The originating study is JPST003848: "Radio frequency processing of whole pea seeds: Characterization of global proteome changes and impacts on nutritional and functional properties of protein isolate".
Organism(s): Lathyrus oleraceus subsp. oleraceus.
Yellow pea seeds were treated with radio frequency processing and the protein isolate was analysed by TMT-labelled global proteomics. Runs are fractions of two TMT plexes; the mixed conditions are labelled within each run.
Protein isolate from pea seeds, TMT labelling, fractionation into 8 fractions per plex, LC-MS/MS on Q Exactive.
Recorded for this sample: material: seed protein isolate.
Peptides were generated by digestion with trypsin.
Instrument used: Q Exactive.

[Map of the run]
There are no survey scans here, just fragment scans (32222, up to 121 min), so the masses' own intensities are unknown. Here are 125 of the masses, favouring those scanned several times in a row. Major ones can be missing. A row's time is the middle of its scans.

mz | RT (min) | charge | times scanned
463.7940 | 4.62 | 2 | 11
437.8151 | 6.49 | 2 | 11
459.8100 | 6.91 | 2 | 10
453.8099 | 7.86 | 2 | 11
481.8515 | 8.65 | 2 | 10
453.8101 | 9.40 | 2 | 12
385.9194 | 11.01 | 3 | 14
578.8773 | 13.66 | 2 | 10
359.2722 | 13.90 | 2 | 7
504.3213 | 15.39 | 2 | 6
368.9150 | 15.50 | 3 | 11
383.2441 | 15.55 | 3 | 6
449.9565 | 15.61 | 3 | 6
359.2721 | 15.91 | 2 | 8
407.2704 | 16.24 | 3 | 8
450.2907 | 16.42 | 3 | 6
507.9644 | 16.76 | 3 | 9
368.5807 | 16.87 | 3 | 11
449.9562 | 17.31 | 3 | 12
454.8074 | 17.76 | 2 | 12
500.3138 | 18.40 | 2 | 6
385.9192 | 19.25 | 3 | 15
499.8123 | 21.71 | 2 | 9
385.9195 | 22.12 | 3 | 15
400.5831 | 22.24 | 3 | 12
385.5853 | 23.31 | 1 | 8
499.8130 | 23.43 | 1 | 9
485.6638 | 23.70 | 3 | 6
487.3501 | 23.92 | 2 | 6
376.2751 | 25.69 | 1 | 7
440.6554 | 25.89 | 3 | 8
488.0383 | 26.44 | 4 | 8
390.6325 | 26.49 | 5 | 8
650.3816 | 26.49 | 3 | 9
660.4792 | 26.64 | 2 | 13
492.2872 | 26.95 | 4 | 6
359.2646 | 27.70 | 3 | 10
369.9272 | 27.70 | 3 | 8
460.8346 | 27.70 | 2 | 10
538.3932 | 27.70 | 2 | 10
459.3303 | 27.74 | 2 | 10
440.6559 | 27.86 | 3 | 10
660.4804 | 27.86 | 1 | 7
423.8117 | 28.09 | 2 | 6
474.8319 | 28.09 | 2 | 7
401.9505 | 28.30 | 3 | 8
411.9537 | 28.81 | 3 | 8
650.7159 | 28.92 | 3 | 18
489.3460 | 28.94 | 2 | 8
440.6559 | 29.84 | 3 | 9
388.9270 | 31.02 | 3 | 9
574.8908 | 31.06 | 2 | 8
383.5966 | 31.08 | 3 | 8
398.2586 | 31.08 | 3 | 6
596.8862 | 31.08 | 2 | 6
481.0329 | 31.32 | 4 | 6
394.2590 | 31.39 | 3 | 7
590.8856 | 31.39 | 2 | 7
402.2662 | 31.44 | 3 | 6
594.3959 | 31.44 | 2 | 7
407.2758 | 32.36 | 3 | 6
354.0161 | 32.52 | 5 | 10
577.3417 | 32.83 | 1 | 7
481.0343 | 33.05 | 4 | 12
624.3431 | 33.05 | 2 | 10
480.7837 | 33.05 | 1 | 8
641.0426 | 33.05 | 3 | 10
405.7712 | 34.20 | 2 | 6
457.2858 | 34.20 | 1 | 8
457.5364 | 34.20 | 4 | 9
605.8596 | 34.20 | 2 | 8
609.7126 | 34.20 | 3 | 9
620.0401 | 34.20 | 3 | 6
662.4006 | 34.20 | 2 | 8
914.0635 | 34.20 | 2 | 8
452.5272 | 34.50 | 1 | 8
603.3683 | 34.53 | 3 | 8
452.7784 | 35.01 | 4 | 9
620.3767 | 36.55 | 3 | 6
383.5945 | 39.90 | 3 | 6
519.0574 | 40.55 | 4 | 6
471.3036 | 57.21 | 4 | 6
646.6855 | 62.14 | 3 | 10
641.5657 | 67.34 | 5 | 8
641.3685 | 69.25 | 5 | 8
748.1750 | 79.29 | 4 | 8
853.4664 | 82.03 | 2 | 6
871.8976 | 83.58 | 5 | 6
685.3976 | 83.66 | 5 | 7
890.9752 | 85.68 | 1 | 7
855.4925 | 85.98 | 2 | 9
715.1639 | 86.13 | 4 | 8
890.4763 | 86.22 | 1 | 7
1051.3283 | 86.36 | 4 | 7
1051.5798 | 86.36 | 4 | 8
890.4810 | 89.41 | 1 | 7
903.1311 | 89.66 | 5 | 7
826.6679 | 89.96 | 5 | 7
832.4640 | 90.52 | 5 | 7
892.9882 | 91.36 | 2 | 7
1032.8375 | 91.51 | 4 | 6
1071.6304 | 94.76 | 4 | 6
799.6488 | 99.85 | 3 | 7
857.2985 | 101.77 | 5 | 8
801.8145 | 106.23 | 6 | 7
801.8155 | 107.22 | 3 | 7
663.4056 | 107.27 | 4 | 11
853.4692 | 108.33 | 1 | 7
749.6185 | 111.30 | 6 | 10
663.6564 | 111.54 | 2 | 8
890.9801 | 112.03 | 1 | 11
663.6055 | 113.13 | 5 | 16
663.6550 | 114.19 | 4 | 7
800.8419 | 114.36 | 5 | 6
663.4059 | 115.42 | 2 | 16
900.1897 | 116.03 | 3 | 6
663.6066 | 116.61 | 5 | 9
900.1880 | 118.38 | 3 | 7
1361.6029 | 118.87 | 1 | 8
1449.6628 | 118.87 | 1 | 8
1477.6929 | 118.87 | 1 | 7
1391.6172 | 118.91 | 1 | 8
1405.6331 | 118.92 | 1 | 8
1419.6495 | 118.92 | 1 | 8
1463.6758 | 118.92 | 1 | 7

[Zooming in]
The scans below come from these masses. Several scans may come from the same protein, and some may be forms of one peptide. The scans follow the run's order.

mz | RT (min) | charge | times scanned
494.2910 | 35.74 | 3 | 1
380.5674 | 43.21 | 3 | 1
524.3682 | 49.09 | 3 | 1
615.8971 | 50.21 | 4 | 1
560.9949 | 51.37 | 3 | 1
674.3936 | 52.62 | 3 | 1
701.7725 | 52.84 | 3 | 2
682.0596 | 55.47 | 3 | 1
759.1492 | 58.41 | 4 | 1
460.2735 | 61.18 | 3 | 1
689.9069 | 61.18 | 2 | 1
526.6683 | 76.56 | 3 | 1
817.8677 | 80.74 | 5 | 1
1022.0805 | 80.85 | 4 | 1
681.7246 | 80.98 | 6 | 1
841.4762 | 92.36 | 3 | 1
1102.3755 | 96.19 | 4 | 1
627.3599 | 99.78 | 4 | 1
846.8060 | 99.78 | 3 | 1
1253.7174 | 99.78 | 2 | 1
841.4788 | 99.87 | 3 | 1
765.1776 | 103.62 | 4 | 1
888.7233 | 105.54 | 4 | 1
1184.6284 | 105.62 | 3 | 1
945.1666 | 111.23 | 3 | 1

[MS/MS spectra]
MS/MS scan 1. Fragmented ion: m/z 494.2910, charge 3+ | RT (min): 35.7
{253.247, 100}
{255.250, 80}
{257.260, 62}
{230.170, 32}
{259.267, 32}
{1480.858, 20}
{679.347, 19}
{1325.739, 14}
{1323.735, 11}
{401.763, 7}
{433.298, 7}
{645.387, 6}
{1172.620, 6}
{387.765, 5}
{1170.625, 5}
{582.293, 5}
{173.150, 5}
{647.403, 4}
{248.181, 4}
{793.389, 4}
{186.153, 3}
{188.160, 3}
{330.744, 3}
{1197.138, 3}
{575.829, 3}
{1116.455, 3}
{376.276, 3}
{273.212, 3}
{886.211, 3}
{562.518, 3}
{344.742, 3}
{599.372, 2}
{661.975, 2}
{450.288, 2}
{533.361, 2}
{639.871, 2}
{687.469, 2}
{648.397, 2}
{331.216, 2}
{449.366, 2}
Matches:
#1 [+229.1629]-TK[+229.1629]NPC[+45.9877]GK[+229.1629]: strong
Protein: Sulfite reductase [ferredoxin], chloroplastic (SIR, Q75NZ0)
What each peak is: 230.170: intact tag, 1480.858: parent, 679.347: y4, 401.763: b3++, 433.298: y2, 582.293: y3, 793.389: y5, 575.829: y6++, 376.276: y1, 344.742: b2++, 450.288: b4++, 331.216: b1

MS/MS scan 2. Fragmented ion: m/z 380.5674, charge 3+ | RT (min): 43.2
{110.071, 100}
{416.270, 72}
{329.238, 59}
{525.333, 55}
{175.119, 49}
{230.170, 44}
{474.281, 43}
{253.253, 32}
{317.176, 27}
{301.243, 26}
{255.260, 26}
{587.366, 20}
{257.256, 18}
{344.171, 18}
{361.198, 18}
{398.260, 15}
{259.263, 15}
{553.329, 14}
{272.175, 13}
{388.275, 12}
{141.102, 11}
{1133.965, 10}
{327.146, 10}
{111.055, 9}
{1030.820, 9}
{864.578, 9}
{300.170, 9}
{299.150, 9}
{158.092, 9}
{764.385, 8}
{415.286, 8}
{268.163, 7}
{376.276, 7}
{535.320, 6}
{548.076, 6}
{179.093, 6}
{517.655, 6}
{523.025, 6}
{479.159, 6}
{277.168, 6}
Matches:
#1 [TMT6plex]-VSHLLWR: very strong
Protein: serine O-acetyltransferase (KIW84_045404, A0A9D5AX68)
What each peak is: 110.071: H immonium, 416.270: b2, 329.238: b1, 525.333: a3, 175.119: y1, 230.170: intact tag, 474.281: y3, 301.243: a1, 587.366: y4, 344.171: y2-NH3, 361.198: y2, 398.260: b2-H2O, 553.329: b3, 272.175: LW-CO internal, 388.275: a2, 300.170: LW internal, 158.092: y1-NH3, 268.163: b3-H2O++, 535.320: b3-H2O, 277.168: b3++

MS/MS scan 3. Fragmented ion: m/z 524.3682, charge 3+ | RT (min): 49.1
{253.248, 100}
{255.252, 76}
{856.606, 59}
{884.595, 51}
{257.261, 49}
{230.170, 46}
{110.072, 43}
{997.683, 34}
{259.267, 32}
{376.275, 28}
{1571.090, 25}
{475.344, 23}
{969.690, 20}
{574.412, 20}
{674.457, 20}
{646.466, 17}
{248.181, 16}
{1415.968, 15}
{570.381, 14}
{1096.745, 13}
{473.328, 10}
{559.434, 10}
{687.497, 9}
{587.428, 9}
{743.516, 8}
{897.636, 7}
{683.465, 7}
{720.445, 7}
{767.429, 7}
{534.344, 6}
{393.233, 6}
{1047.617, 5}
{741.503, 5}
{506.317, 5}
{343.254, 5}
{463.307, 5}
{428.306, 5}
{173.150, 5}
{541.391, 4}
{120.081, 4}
Matches:
#1 [TMT6plex]-K[TMT6plex]SPLIVVK[TMT6plex]: very strong
Protein: PUA domain-containing protein (KIW84_034784, A0A9D4XZI6)
What each peak is: 856.606: a4, 884.595: b4, 230.170: intact tag, 997.683: b5, 376.275: y1, 1571.090: parent, 475.344: y2, 969.690: a5, 574.412: y3, 674.457: b2, 646.466: a2, 1096.745: b6, 559.434: a1, 687.497: y4, 587.428: b1, 743.516: a3, 897.636: y6

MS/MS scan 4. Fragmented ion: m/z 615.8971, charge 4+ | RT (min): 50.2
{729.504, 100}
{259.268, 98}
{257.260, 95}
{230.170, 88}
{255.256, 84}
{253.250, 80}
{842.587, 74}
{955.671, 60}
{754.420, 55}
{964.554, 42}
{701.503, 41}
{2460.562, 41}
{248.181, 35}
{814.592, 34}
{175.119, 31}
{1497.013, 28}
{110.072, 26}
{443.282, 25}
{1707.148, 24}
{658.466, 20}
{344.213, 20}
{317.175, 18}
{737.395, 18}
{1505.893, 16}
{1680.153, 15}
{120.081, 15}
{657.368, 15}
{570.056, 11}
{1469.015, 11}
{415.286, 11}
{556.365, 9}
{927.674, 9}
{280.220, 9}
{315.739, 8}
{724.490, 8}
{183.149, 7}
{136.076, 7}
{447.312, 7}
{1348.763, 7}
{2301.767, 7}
Matches:
#1 [TMT6plex]-K[TMT6plex]AALLPSK[TMT6plex]PLPPSQAVR: very strong
Protein: Hyaluronan/mRNA-binding protein domain-containing protein (KIW84_046335, A0A9D5AT22)
What each peak is: 729.504: b3, 230.170: intact tag, 842.587: b4, 955.671: b5, 754.420: y7, 964.554: y9, 701.503: a3, 2460.562: parent, 814.592: a4, 175.119: y1, 1497.013: b8, 1707.148: b10, 658.466: b2, 737.395: y7-NH3, 1505.893: y12, 657.368: y6, 1469.015: a8, 927.674: a5

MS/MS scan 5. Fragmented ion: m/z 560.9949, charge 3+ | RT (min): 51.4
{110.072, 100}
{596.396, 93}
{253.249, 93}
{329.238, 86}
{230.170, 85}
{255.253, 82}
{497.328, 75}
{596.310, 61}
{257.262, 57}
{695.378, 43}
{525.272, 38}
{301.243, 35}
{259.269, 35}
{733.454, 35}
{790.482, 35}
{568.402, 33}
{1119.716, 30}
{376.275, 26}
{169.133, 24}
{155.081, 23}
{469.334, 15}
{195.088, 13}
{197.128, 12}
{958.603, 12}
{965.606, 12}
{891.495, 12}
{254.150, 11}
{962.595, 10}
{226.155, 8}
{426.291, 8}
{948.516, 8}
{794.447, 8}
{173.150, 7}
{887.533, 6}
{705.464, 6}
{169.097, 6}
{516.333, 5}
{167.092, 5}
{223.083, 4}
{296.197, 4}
Matches:
#1 [+229.1629]-VPAVHGPVVAC[+45.9877]K[+229.1629]: strong
Protein: Thaumatin-like protein (KIW84_075949, A0A9D4VWB7)
What each peak is: 110.072: H immonium, 596.396: b4, 329.238: b1, 230.170: intact tag, 497.328: b3, 596.310: y3, 695.378: y4, 525.272: y2, 301.243: a1, 733.454: b5, 790.482: b6, 568.402: a4, 376.275: y1, 169.133: PV-CO internal, 155.081: GP internal, 469.334: a3, 195.088: HG internal, 197.128: PV internal, 891.495: y6, 254.150: GPV internal, 426.291: b2, 948.516: y7, 794.447: y5, 887.533: b7, 705.464: a5, 169.097: PA internal, 167.092: HG-CO internal, 296.197: PVV internal

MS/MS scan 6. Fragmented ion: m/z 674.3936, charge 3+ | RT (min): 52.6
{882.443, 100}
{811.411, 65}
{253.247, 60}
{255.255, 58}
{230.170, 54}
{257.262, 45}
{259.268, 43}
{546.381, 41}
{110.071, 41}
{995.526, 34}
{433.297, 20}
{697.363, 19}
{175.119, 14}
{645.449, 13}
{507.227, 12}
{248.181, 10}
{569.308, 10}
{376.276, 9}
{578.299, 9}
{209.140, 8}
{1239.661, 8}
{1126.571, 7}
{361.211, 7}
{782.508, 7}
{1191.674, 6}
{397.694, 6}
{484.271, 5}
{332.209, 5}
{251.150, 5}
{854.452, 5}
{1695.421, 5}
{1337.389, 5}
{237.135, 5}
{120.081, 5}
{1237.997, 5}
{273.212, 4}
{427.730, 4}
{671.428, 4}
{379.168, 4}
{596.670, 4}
Matches:
#1 [TMT6plex]-MHAQNAIMLHVLGK[TMT6plex]: very strong
Protein: Ornithine carbamoyltransferase, chloroplastic (ARGF, Q43814)
What each peak is: 882.443: b6, 811.411: b5, 230.170: intact tag, 546.381: y3, 110.071: H immonium, 995.526: b7, 433.297: y2, 697.363: b4, 645.449: y4, 569.308: b3, 376.276: y1, 209.140: HV-CO internal, 1239.661: b9, 1126.571: b8, 361.211: b1, 782.508: y5, 397.694: b5-NH3++, 251.150: LH internal, 854.452: a6, 237.135: HV internal

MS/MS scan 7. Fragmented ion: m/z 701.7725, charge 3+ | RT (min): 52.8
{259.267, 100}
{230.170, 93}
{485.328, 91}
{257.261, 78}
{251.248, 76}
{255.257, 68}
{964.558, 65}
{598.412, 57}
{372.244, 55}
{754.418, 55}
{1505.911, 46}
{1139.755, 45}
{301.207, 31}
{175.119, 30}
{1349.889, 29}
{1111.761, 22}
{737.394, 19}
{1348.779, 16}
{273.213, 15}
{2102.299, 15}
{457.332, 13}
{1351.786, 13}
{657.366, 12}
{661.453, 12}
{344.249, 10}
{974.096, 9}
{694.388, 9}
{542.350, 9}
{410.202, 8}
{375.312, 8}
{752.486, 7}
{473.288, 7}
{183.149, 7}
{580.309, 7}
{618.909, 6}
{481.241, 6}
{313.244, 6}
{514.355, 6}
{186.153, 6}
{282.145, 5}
Against scan 4, the neutral mass is about 357.26 Da lighter. Shared peaks include that scan's y1, y6, y7, y9 and y12. Shifted by that mass: that scan's b2 to 301.207 (b1 here), b3 to 372.244 (b2 here), b4 to 485.328 (b3 here), b5 to 598.412 (b4 here), b8 to 1139.755 (b7 here).
Matches:
#1 [TMT6plex]-AALLPSK[TMT6plex]PLPPSQAVR: very strong
Protein: Hyaluronan/mRNA-binding protein domain-containing protein (KIW84_046335, A0A9D5AT22)
What each peak is: 230.170: intact tag, 485.328: b3, 964.558: y9, 598.412: b4, 372.244: b2, 754.418: y7, 1505.911: y12, 1139.755: b7, 301.207: b1, 175.119: y1, 1349.889: b9, 1111.761: a7, 737.394: y7-NH3, 273.213: a1, 457.332: a3, 657.366: y6, 344.249: a2, 542.350: PSK[TMT6plex] internal, 410.202: PPSQ internal, 752.486: PSK[TMT6plex]PL internal, 580.309: PPSQAV internal, 618.909: b8++, 481.241: PPSQA internal, 282.145: PPS internal

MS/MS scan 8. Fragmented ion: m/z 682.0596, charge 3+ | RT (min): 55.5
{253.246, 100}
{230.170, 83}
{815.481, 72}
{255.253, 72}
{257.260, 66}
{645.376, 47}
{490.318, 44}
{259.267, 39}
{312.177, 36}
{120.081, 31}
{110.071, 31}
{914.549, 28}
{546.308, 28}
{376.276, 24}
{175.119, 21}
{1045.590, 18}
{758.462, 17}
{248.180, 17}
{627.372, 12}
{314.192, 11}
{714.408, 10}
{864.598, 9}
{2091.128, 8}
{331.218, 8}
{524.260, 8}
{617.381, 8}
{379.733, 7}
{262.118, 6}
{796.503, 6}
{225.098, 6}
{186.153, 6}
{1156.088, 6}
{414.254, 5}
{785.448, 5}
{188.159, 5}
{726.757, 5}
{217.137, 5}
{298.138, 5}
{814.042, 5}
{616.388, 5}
Matches:
#1 [TMT6plex]-TQSVIGVMITASHNK[TMT6plex]: very strong
Protein: Phosphoacetylglucosamine mutase (KIW84_025104, A0A9D4YKY9)
What each peak is: 230.170: intact tag, 815.481: b6, 645.376: b4, 490.318: y2, 110.071: H immonium, 914.549: b7, 546.308: b3, 376.276: y1, 1045.590: b8, 758.462: b5, 627.372: y3, 314.192: y3++, 714.408: y4, 331.218: b1, 617.381: a4, 785.448: y5

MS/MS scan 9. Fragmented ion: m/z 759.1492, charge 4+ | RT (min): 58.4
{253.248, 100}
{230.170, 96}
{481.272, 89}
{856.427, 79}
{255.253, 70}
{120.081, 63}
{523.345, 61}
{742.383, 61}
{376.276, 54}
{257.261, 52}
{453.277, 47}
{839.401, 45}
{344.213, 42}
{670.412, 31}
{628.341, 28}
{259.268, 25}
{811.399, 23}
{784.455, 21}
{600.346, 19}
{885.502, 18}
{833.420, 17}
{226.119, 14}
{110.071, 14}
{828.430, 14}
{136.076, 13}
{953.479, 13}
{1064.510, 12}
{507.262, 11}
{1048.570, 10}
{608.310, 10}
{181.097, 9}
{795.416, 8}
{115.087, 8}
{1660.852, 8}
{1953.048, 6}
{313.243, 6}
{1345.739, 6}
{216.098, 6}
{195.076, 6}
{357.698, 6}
Matches:
#1 [+229.1629]-NHFNNPQTC[+45.9877]K[+229.1629]PTVYTNFFK[+229.1629]: strong
Protein: Thaumatin-like protein (KIW84_075949, A0A9D4VWB7)
What each peak is: 230.170: intact tag, 481.272: b2, 856.427: b5, 120.081: F immonium, 523.345: y2, 742.383: b4, 376.276: y1, 453.277: a2, 839.401: b5-NH3, 344.213: b1, 670.412: y3, 628.341: b3, 784.455: y4, 600.346: a3, 885.502: y5, 833.420: PQTC[+45.9877]K[+229.1629] internal, 226.119: PQ internal, 110.071: H immonium, 828.430: a5, 136.076: Y immonium, 953.479: b6, 1064.510: b7-NH3, 507.262: C[+45.9877]K[+229.1629] internal, 1048.570: y6, 608.310: TC[+45.9877]K[+229.1629] internal, 1953.048: y12, 1345.739: y9, 216.098: TN internal

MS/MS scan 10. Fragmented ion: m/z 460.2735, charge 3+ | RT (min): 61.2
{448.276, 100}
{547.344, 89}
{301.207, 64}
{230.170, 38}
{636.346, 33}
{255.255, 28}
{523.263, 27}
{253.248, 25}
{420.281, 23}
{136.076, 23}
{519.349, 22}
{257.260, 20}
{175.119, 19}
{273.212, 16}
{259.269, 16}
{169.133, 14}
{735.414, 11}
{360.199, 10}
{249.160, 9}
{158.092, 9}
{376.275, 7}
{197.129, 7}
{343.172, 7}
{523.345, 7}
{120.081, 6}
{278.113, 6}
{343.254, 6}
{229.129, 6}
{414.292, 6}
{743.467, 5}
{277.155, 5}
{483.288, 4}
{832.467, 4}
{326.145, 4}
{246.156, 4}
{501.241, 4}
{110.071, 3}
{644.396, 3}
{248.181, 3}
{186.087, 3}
Matches:
#1 [TMT6plex]-AFVPVLYNAR: very strong
Protein: DUF7733 domain-containing protein (KIW84_065345, A0A9D5AA18)
What each peak is: 448.276: b2, 547.344: b3, 301.207: b1, 230.170: intact tag, 636.346: y5, 523.263: y4, 420.281: a2, 136.076: Y immonium, 519.349: a3, 175.119: y1, 273.212: a1, 169.133: VP-CO internal, 735.414: y6, 360.199: y3, 249.160: LY-CO internal, 158.092: y1-NH3, 197.129: VP internal, 343.172: y3-NH3, 120.081: F immonium, 278.113: YN internal, 229.129: y2-NH3, 743.467: b5, 277.155: LY internal, 832.467: y7, 246.156: y2, 644.396: b4, 186.087: NA internal

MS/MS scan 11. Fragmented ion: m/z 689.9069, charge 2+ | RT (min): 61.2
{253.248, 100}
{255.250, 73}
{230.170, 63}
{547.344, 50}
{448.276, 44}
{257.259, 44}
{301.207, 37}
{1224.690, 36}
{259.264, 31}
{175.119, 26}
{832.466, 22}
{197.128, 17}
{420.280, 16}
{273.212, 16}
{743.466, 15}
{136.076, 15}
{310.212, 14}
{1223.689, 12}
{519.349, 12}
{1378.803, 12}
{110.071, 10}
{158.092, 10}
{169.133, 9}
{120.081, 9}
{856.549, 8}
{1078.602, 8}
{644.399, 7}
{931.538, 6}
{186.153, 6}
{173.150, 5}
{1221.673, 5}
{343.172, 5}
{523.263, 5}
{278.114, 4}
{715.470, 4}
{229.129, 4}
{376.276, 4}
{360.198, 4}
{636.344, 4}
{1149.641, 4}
Same neutral mass as scan 10, in a different charge state and at about the same time. Shared peaks include that scan's b3, b4, b5, y1, y3, y4, y5 and y7.
Matches:
#1 [TMT6plex]-AFVPVLYNAR: very strong
Protein: DUF7733 domain-containing protein (KIW84_065345, A0A9D5AA18)
What each peak is: 230.170: intact tag, 547.344: b3, 448.276: b2, 301.207: b1, 175.119: y1, 832.466: y7, 197.128: VP internal, 420.280: a2, 273.212: a1, 743.466: b5, 136.076: Y immonium, 310.212: PVL internal, 519.349: a3, 1378.803: parent, 158.092: y1-NH3, 169.133: VP-CO internal, 120.081: F immonium, 856.549: b6, 1078.602: y9, 644.399: b4, 931.538: y8, 343.172: y3-NH3, 523.263: y4, 278.114: YN internal, 715.470: a5, 229.129: y2-NH3, 360.198: y3, 636.344: y5

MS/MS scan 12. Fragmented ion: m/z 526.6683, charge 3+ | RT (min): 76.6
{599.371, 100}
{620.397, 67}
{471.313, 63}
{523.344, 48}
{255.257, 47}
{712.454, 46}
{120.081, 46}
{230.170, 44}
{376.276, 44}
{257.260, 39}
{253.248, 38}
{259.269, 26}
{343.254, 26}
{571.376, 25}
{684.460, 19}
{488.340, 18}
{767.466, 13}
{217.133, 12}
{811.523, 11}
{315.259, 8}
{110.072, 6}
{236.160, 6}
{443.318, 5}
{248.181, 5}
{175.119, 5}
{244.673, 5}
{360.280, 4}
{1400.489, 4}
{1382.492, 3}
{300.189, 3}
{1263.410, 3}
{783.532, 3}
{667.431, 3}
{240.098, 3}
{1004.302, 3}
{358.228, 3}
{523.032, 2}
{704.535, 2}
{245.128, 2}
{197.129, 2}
Matches:
#1 [TMT6plex]-LQQIVFPFK[TMT6plex]: very strong
Protein: allene-oxide cyclase (KIW84_022864, A0A9D4YFX7)
What each peak is: 599.371: b3, 620.397: y3, 471.313: b2, 523.344: y2, 712.454: b4, 120.081: F immonium, 230.170: intact tag, 376.276: y1, 343.254: b1, 571.376: a3, 684.460: a4, 767.466: y4, 217.133: FP-CO internal, 811.523: b5, 315.259: a1, 443.318: a2, 783.532: a5, 245.128: FP internal

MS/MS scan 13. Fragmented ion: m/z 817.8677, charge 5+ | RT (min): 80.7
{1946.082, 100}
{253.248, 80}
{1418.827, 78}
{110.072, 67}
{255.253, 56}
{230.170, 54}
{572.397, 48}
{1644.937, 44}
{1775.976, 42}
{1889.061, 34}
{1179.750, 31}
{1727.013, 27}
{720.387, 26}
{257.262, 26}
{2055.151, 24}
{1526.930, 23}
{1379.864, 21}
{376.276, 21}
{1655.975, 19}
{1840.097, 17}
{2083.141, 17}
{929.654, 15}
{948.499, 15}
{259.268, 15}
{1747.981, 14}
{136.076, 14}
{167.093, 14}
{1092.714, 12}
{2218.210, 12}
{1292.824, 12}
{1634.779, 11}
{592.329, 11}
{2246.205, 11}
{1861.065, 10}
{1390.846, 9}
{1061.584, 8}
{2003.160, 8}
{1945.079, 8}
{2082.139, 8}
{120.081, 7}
Matches:
#1 [TMT6plex]-TFNQVEIK[TMT6plex]PEMIGHYLAEFSISYK[TMT6plex]PVK[TMT6plex]: very strong
Protein: 40S ribosomal protein S15-4 (KIW84_061584, A0A9D4W5F4)
What each peak is: 1946.082: b13, 110.072: H immonium, 230.170: intact tag, 572.397: y3, 1644.937: b10, 1775.976: b11, 1889.061: b12, 1179.750: y6, 1727.013: y11, 720.387: b4, 2055.151: a14, 1526.930: y9, 1379.864: y8, 376.276: y1, 1655.975: y10, 1840.097: y12, 2083.141: b14, 929.654: y4, 948.499: b6, 1747.981: a11, 136.076: Y immonium, 1092.714: y5, 2218.210: a15, 1292.824: y7, 592.329: b3, 2246.205: b15, 1861.065: a12, 1061.584: b7, 2003.160: y13, 120.081: F immonium

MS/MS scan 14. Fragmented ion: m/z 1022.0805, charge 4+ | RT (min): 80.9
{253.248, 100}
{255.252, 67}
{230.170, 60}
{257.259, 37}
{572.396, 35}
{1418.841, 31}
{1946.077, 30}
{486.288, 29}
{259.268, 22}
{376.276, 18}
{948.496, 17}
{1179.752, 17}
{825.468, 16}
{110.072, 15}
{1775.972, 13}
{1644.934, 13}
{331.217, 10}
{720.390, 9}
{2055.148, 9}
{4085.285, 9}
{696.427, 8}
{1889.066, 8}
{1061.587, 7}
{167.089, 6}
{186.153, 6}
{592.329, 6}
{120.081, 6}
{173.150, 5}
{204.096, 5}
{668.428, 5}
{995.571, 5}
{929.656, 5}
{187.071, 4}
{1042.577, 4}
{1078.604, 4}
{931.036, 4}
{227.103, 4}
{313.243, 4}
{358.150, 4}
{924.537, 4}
Same neutral mass as scan 13, in a different charge state and at about the same time. The peaks in common include scan 13's b10, b11, b12, b13, y1, y3, y4 and y6.
Matches:
#1 [TMT6plex]-TFNQVEIK[TMT6plex]PEMIGHYLAEFSISYK[TMT6plex]PVK[TMT6plex]: very strong
Protein: 40S ribosomal protein S15-4 (KIW84_061584, A0A9D4W5F4)
What each peak is: 230.170: intact tag, 572.396: y3, 1418.841: b8, 1946.077: b13, 376.276: y1, 948.496: b6, 1179.752: y6, 110.072: H immonium, 1775.972: b11, 1644.934: b10, 331.217: b1, 720.390: b4, 4085.285: parent, 1889.066: b12, 1061.587: b7, 592.329: b3, 120.081: F immonium, 929.656: y4, 358.150: GHY internal

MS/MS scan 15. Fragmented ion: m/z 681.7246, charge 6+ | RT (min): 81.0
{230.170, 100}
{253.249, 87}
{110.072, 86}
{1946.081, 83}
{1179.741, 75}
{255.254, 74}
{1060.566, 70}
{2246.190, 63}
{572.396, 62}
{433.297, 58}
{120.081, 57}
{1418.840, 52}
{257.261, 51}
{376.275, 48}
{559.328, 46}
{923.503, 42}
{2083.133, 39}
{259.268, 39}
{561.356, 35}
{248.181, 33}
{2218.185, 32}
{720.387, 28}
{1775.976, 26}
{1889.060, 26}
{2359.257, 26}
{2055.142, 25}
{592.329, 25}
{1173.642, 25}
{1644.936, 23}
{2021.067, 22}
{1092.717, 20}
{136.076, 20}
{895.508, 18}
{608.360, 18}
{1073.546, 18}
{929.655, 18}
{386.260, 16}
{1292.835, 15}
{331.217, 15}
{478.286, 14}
The same neutral mass as scan 13, at another charge and at about the same time. Recurring here: that scan's b14, b15, y1, y3, y4, y5, y6 and y7.
Matches:
#1 [TMT6plex]-TFNQVEIK[TMT6plex]PEMIGHYLAEFSISYK[TMT6plex]PVK[TMT6plex]: very strong
Protein: 40S ribosomal protein S15-4 (KIW84_061584, A0A9D4W5F4)
What each peak is: 230.170: intact tag, 110.072: H immonium, 1946.081: b13, 1179.741: y6, 2246.190: b15, 572.396: y3, 120.081: F immonium, 1418.840: b8, 376.275: y1, 2083.133: b14, 720.387: b4, 1775.976: b11, 1889.060: b12, 2055.142: a14, 592.329: b3, 1644.936: b10, 1092.717: y5, 136.076: Y immonium, 608.360: SYK[TMT6plex] internal, 929.655: y4, 1292.835: y7, 331.217: b1, 478.286: b2

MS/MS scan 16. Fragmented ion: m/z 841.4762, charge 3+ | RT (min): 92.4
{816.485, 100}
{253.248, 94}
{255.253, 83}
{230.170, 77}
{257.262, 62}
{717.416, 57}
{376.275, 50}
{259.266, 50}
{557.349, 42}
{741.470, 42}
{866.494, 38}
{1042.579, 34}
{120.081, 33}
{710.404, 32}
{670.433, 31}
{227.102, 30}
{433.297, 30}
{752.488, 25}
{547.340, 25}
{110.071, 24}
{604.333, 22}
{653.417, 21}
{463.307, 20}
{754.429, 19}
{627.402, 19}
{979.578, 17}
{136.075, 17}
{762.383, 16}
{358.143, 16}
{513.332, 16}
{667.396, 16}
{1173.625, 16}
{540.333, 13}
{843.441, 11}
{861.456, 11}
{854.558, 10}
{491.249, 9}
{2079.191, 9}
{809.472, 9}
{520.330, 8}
Matches:
#1 [TMT6plex]-NM[Oxidation]IIVPEMIGSIIGVYNGK[TMT6plex]: very strong
Protein: 40S ribosomal protein S15-4 (KIW84_061584, A0A9D4W5F4)
What each peak is: 816.485: b5, 230.170: intact tag, 717.416: b4, 376.275: y1, 866.494: y6, 1042.579: b7, 710.404: y4, 433.297: y2, 752.488: b5-CH4SO, 547.340: y3, 604.333: b3, 653.417: b4-CH4SO, 979.578: y7, 136.075: Y immonium, 358.143: PEM internal, 1173.625: b8, 540.333: b3-CH4SO, 491.249: b2, 809.472: y5
Further peaks fit a co-eluting peptide: [TMT6plex]-VLDLAIPVNRPGQLQSFLLSGNQNQQNYLSGFSK[TMT6plex]/5 at m/z 841.67, with 463.307: y2, 557.349: b3, 667.396: y4, 670.433: b4, 741.470: b5, 754.429: y5, 854.558: b6

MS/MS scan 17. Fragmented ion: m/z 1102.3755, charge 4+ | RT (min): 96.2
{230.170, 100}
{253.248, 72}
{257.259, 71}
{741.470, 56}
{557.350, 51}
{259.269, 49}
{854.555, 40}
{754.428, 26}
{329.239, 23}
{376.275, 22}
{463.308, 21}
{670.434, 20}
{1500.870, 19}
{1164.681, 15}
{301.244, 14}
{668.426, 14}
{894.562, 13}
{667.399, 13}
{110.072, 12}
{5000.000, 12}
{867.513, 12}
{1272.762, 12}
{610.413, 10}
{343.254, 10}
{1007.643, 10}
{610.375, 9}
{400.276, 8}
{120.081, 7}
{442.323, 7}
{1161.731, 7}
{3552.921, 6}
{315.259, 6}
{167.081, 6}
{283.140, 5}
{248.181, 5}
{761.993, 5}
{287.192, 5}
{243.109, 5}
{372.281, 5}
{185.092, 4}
Matches: unassigned

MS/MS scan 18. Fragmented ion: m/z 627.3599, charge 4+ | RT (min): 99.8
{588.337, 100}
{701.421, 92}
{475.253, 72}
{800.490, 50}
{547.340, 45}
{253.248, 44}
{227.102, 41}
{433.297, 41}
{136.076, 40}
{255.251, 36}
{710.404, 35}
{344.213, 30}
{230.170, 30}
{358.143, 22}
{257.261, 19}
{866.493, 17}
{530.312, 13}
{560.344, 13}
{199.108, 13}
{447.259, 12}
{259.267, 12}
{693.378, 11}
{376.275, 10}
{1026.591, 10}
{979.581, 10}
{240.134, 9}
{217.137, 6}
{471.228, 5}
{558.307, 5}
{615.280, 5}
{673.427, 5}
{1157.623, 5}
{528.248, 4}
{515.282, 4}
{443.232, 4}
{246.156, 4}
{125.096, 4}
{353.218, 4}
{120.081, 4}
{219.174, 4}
Compared with scan 16, this peptide measures about 16.00 Da lighter. The peaks in common include that scan's y1, y2, y3, y4, y6 and y7. Moved by the same mass: scan 16's b2 to 475.253, b3 to 588.337, b4 to 701.421, b5 to 800.490, b7 to 1026.591.
Matches:
#1 [TMT6plex]-NMIIVPEMIGSIIGVYNGK[TMT6plex]: very strong
Protein: 40S ribosomal protein S15-4 (KIW84_061584, A0A9D4W5F4)
What each peak is: 588.337: b3, 701.421: b4, 475.253: b2, 800.490: b5, 547.340: y3, 227.102: PE internal, 433.297: y2, 136.076: Y immonium, 710.404: y4, 344.213: b1, 230.170: intact tag, 358.143: PEM internal, 866.493: y6, 530.312: y3-NH3, 560.344: a3, 199.108: PE-CO internal, 447.259: a2, 693.378: y4-NH3, 376.275: y1, 1026.591: b7, 979.581: y7, 471.228: PEMI internal, 615.280: PEMIGS internal, 673.427: a4, 1157.623: b8, 528.248: PEMIG internal

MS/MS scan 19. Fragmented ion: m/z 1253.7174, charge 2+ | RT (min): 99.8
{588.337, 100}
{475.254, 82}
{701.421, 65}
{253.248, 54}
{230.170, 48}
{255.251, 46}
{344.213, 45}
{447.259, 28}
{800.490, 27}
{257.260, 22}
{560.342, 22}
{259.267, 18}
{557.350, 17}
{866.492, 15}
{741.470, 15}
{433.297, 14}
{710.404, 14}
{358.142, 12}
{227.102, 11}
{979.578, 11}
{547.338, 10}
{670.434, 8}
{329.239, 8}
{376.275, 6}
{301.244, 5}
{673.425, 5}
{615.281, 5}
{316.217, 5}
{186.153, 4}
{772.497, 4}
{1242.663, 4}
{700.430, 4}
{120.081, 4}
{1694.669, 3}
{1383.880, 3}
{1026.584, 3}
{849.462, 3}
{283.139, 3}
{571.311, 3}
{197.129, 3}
The same neutral mass as scan 18, at another charge and at about the same time. Recurring here: scan 18's b5, b7, y1, y2, y3, y4, y6 and y7.
Matches:
#1 [TMT6plex]-NMIIVPEMIGSIIGVYNGK[TMT6plex]: very strong
Protein: 40S ribosomal protein S15-4 (KIW84_061584, A0A9D4W5F4)
What each peak is: 588.337: b3, 475.254: b2, 701.421: b4, 230.170: intact tag, 344.213: b1, 447.259: a2, 800.490: b5, 560.342: a3, 866.492: y6, 433.297: y2, 710.404: y4, 358.142: PEM internal, 227.102: PE internal, 979.578: y7, 547.338: y3, 376.275: y1, 673.425: a4, 615.281: PEMIGS internal, 316.217: a1, 772.497: a5, 1026.584: b7, 849.462: y6-NH3, 571.311: b3-NH3, 197.129: VP internal

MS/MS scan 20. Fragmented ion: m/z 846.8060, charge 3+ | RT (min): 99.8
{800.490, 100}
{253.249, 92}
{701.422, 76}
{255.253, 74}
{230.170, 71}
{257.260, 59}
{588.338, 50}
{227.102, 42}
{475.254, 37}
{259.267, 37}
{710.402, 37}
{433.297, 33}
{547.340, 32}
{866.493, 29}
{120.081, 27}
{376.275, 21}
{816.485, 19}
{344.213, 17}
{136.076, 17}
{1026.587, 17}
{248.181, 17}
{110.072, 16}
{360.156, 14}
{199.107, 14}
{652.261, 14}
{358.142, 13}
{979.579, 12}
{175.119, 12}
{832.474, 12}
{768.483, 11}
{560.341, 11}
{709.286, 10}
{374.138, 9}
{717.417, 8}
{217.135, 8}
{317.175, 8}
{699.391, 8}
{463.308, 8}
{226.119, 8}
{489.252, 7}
Compared with scan 16, this peptide measures about 15.99 Da heavier. The peaks in common include scan 16's y1, y2, y3, y4, y6 and y7.
Matches:
#1 [TMT6plex]-NMIIVP[Oxidation]EM[Oxidation]IGSIIGVYNGK[TMT6plex]: very strong
Protein: 40S ribosomal protein S15-4 (KIW84_061584, A0A9D4W5F4)
What each peak is: 800.490: b5, 701.422: b4, 230.170: intact tag, 588.338: b3, 475.254: b2, 710.402: y4, 433.297: y2, 547.340: y3, 866.493: y6, 376.275: y1, 344.213: b1, 136.076: Y immonium, 979.579: y7, 560.341: a3

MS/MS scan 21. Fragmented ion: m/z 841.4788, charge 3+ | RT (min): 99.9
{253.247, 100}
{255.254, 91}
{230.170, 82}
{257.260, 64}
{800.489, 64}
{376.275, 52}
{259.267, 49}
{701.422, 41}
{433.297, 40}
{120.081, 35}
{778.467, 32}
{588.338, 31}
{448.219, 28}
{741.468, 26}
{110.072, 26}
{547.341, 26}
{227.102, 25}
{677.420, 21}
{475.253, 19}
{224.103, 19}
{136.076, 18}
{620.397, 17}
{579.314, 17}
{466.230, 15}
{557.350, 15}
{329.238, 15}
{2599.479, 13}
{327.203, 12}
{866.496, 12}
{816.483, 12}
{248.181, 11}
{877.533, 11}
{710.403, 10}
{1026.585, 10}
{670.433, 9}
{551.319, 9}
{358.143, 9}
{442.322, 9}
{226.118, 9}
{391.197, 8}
The same precursor as scan 16, but 8 min later. A modification may sit on another residue here, which would move the fragments between the two sites. The peaks in common include that scan's y1, y2, y3, y4 and y6.
Matches:
#1 [TMT6plex]-NMIIVPEM[Oxidation]IGSIIGVYNGK[TMT6plex]: very strong
Protein: 40S ribosomal protein S15-4 (KIW84_061584, A0A9D4W5F4)
What each peak is: 230.170: intact tag, 800.489: b5, 376.275: y1, 701.422: b4, 433.297: y2, 588.338: b3, 547.341: y3, 475.253: b2, 136.076: Y immonium, 866.496: y6, 710.403: y4, 1026.585: b7

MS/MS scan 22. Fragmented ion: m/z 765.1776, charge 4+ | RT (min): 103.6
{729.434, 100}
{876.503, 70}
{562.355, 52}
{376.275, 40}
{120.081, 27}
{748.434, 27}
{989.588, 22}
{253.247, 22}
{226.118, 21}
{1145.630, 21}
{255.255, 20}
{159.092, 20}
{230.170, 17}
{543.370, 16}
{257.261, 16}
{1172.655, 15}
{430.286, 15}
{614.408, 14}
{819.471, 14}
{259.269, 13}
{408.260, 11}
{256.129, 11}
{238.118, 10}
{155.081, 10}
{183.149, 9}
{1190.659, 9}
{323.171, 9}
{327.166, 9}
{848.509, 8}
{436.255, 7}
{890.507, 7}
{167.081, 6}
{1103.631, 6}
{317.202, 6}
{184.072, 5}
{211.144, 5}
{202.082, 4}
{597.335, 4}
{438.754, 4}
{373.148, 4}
Matches:
#1 [TMT6plex]-SIIADFINSVSTPGAPLPSAAAWWK[TMT6plex]: very strong
Protein: Protein EXORDIUM-like 2 (KIW84_072514, A0A9D4ZV85)
What each peak is: 729.434: b5, 876.503: b6, 562.355: y2, 376.275: y1, 120.081: F immonium, 748.434: y3, 989.588: b7, 226.118: PGA internal, 1145.630: y8, 159.092: W immonium, 230.170: intact tag, 543.370: b3, 1172.655: b9-H2O, 430.286: b2, 614.408: b4, 819.471: y4, 256.129: TPG internal, 238.118: TPG-H2O internal, 155.081: PG internal, 183.149: PL-CO internal, 1190.659: b9, 323.171: PGAP internal, 327.166: TPGA internal, 848.509: a6, 436.255: PGAPL internal, 890.507: y5, 1103.631: b8, 317.202: b1, 184.072: NS-H2O internal, 211.144: PL internal, 202.082: NS internal

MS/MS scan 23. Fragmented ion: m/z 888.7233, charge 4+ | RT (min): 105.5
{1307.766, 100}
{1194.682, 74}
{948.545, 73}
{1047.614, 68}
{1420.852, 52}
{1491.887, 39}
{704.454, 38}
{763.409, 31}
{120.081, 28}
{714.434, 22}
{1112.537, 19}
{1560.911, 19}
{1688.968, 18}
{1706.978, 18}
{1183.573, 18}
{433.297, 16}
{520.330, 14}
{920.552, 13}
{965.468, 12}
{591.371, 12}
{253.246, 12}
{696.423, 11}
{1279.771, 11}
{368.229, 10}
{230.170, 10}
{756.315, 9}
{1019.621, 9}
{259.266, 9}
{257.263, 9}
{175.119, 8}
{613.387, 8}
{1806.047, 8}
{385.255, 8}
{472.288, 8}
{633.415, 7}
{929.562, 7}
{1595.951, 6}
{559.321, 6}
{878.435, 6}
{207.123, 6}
Matches:
#1 [TMT6plex]-GIAAATPHVFLLASQVFMEGVAFSDGFSSPIR: very strong
Protein: DUF7733 domain-containing protein (KIW84_065345, A0A9D5AA18)
What each peak is: 1307.766: b11, 1194.682: b10, 948.545: b8, 1047.614: b9, 1420.852: b12, 1491.887: b13, 763.409: y7, 120.081: F immonium, 714.434: b6, 1112.537: y10, 1560.911: b14-H2O, 1688.968: b15-H2O, 1706.978: b15, 1183.573: y11, 920.552: a8, 965.468: y9, 696.423: b6-H2O, 1279.771: a11, 368.229: y3-NH3, 230.170: intact tag, 1019.621: a9, 175.119: y1, 613.387: b5, 1806.047: b16, 385.255: y3, 472.288: y4, 559.321: y5, 878.435: y8

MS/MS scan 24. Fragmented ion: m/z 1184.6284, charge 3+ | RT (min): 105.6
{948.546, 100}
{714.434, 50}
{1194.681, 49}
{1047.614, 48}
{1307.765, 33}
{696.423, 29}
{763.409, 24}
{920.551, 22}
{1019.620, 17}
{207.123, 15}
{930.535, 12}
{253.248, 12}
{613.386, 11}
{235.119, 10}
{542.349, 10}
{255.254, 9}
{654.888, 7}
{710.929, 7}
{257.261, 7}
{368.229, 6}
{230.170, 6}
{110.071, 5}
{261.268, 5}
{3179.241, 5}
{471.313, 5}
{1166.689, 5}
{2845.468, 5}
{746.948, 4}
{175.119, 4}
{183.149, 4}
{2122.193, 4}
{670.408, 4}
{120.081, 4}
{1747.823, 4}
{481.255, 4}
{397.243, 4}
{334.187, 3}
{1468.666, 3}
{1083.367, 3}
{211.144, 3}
Same neutral mass as scan 23, at another charge and at about the same time. Recurring here: scan 23's b5, b6, b8, b9, b10, b11, y1 and y7.
Matches:
#1 [TMT6plex]-GIAAATPHVFLLASQVFMEGVAFSDGFSSPIR: strong
Protein: DUF7733 domain-containing protein (KIW84_065345, A0A9D5AA18)
What each peak is: 948.546: b8, 714.434: b6, 1194.681: b10, 1047.614: b9, 1307.765: b11, 696.423: b6-H2O, 763.409: y7, 920.551: a8, 1019.620: a9, 207.123: PH-CO internal, 930.535: b8-H2O, 613.386: b5, 235.119: PH internal, 542.349: b4, 710.929: b12++, 368.229: y3-NH3, 230.170: intact tag, 110.071: H immonium, 471.313: b3, 1166.689: a10, 175.119: y1, 183.149: PI-CO internal, 120.081: F immonium, 481.255: PHVF internal, 334.187: PHV internal, 211.144: PI internal

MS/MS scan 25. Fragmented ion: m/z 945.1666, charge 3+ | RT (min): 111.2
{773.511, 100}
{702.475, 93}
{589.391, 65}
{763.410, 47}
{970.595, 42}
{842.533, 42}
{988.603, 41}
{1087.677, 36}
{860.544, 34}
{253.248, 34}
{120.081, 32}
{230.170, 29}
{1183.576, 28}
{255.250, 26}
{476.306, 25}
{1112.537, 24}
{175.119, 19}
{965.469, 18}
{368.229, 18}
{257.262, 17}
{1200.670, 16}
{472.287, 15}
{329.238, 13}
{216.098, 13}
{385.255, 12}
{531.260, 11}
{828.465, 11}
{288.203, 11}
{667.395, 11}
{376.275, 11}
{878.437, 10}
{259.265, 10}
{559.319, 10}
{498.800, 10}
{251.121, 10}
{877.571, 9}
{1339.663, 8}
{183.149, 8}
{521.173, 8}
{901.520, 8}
Relative to scan 24, the neutral mass is about 718.39 Da lighter. Shared peaks include that scan's y1 and y7. Moved by the same mass: scan 24's b9 to 329.238 (b1 here), b10 to 476.306 (b2 here), b11 to 589.391 (b3 here).
Matches:
#1 [TMT6plex]-VFLLASQVFMEGVAFSDGFSSPIR: very strong
Protein: DUF7733 domain-containing protein (KIW84_065345, A0A9D5AA18)
What each peak is: 773.511: b5, 702.475: b4, 589.391: b3, 763.410: y7, 970.595: b7-H2O, 842.533: b6-H2O, 988.603: b7, 1087.677: b8, 860.544: b6, 120.081: F immonium, 230.170: intact tag, 1183.576: y11, 476.306: b2, 1112.537: y10, 175.119: y1, 965.469: y9, 368.229: y3-NH3, 472.287: y4, 329.238: b1, 216.098: SQ internal, 385.255: y3, 288.203: y2, 878.437: y8, 559.319: y5, 1339.663: y13

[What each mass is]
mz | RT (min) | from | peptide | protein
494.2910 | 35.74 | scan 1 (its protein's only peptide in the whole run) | [+229.1629]-TK[+229.1629]NPC[+45.9877]GK[+229.1629] | SIR (rests on one peptide)
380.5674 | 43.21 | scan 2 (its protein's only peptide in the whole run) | [TMT6plex]-VSHLLWR | serine O-acetyltransferase (A0A9D5AX68) (rests on one peptide)
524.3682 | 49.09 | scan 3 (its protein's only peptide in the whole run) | [TMT6plex]-K[TMT6plex]SPLIVVK[TMT6plex] | PUA domain-containing protein (A0A9D4XZI6) (rests on one peptide)
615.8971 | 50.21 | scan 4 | [TMT6plex]-K[TMT6plex]AALLPSK[TMT6plex]PLPPSQAVR | Hyaluronan/mRNA-binding protein domain-containing protein (A0A9D5AT22)
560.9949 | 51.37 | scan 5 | [+229.1629]-VPAVHGPVVAC[+45.9877]K[+229.1629] | Thaumatin-like protein (A0A9D4VWB7)
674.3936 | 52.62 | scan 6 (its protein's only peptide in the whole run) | [TMT6plex]-MHAQNAIMLHVLGK[TMT6plex] | ARGF (rests on one peptide)
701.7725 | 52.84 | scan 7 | [TMT6plex]-AALLPSK[TMT6plex]PLPPSQAVR | Hyaluronan/mRNA-binding protein domain-containing protein (A0A9D5AT22)
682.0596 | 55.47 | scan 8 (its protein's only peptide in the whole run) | [TMT6plex]-TQSVIGVMITASHNK[TMT6plex] | Phosphoacetylglucosamine mutase (A0A9D4YKY9) (rests on one peptide)
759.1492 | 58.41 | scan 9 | [+229.1629]-NHFNNPQTC[+45.9877]K[+229.1629]PTVYTNFFK[+229.1629] | Thaumatin-like protein (A0A9D4VWB7)
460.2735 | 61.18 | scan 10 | [TMT6plex]-AFVPVLYNAR | DUF7733 domain-containing protein (A0A9D5AA18)
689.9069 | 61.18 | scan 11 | [TMT6plex]-AFVPVLYNAR | DUF7733 domain-containing protein (A0A9D5AA18)
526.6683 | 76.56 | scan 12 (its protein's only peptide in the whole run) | [TMT6plex]-LQQIVFPFK[TMT6plex] | allene-oxide cyclase (A0A9D4YFX7) (rests on one peptide)
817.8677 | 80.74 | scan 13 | [TMT6plex]-TFNQVEIK[TMT6plex]PEMIGHYLAEFSISYK[TMT6plex]PVK[TMT6plex] | 40S ribosomal protein S15-4 (A0A9D4W5F4)
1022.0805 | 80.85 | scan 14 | [TMT6plex]-TFNQVEIK[TMT6plex]PEMIGHYLAEFSISYK[TMT6plex]PVK[TMT6plex] | 40S ribosomal protein S15-4 (A0A9D4W5F4)
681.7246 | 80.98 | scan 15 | [TMT6plex]-TFNQVEIK[TMT6plex]PEMIGHYLAEFSISYK[TMT6plex]PVK[TMT6plex] | 40S ribosomal protein S15-4 (A0A9D4W5F4)
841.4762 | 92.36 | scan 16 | [TMT6plex]-NM[Oxidation]IIVPEMIGSIIGVYNGK[TMT6plex] | 40S ribosomal protein S15-4 (A0A9D4W5F4)
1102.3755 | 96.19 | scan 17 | unknown | -
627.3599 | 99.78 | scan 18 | [TMT6plex]-NMIIVPEMIGSIIGVYNGK[TMT6plex] | 40S ribosomal protein S15-4 (A0A9D4W5F4)
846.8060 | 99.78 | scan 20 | [TMT6plex]-NMIIVP[Oxidation]EM[Oxidation]IGSIIGVYNGK[TMT6plex] | 40S ribosomal protein S15-4 (A0A9D4W5F4)
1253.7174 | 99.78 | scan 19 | [TMT6plex]-NMIIVPEMIGSIIGVYNGK[TMT6plex] | 40S ribosomal protein S15-4 (A0A9D4W5F4)
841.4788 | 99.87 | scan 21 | [TMT6plex]-NMIIVPEM[Oxidation]IGSIIGVYNGK[TMT6plex] | 40S ribosomal protein S15-4 (A0A9D4W5F4)
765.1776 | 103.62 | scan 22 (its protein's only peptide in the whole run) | [TMT6plex]-SIIADFINSVSTPGAPLPSAAAWWK[TMT6plex] | Protein EXORDIUM-like 2 (A0A9D4ZV85) (rests on one peptide)
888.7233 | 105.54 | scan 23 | [TMT6plex]-GIAAATPHVFLLASQVFMEGVAFSDGFSSPIR | DUF7733 domain-containing protein (A0A9D5AA18)
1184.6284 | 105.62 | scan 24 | [TMT6plex]-GIAAATPHVFLLASQVFMEGVAFSDGFSSPIR | DUF7733 domain-containing protein (A0A9D5AA18)
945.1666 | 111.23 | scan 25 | [TMT6plex]-VFLLASQVFMEGVAFSDGFSSPIR | DUF7733 domain-containing protein (A0A9D5AA18)

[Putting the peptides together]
- Scans 4 and 7: 2 peptides of Hyaluronan/mRNA-binding protein domain-containing protein (KIW84_046335, A0A9D5AT22). These scans cover residues 50-66 of its 378 residues.
- Scans 5 and 9: 2 peptides of Thaumatin-like protein (KIW84_075949, A0A9D4VWB7). These scans cover residues 177-188 and 203-221 of its 253 residues.
- Scans 10, 11, 23, 24 and 25: 3 peptides of DUF7733 domain-containing protein (KIW84_065345, A0A9D5AA18). These scans cover residues 142-183 of its 251 residues.
- Scans 13, 14, 15, 16, 18, 19, 20 and 21: 2 peptides of 40S ribosomal protein S15-4 (KIW84_061584, A0A9D4W5F4). These scans cover residues 175-220 of its 238 residues.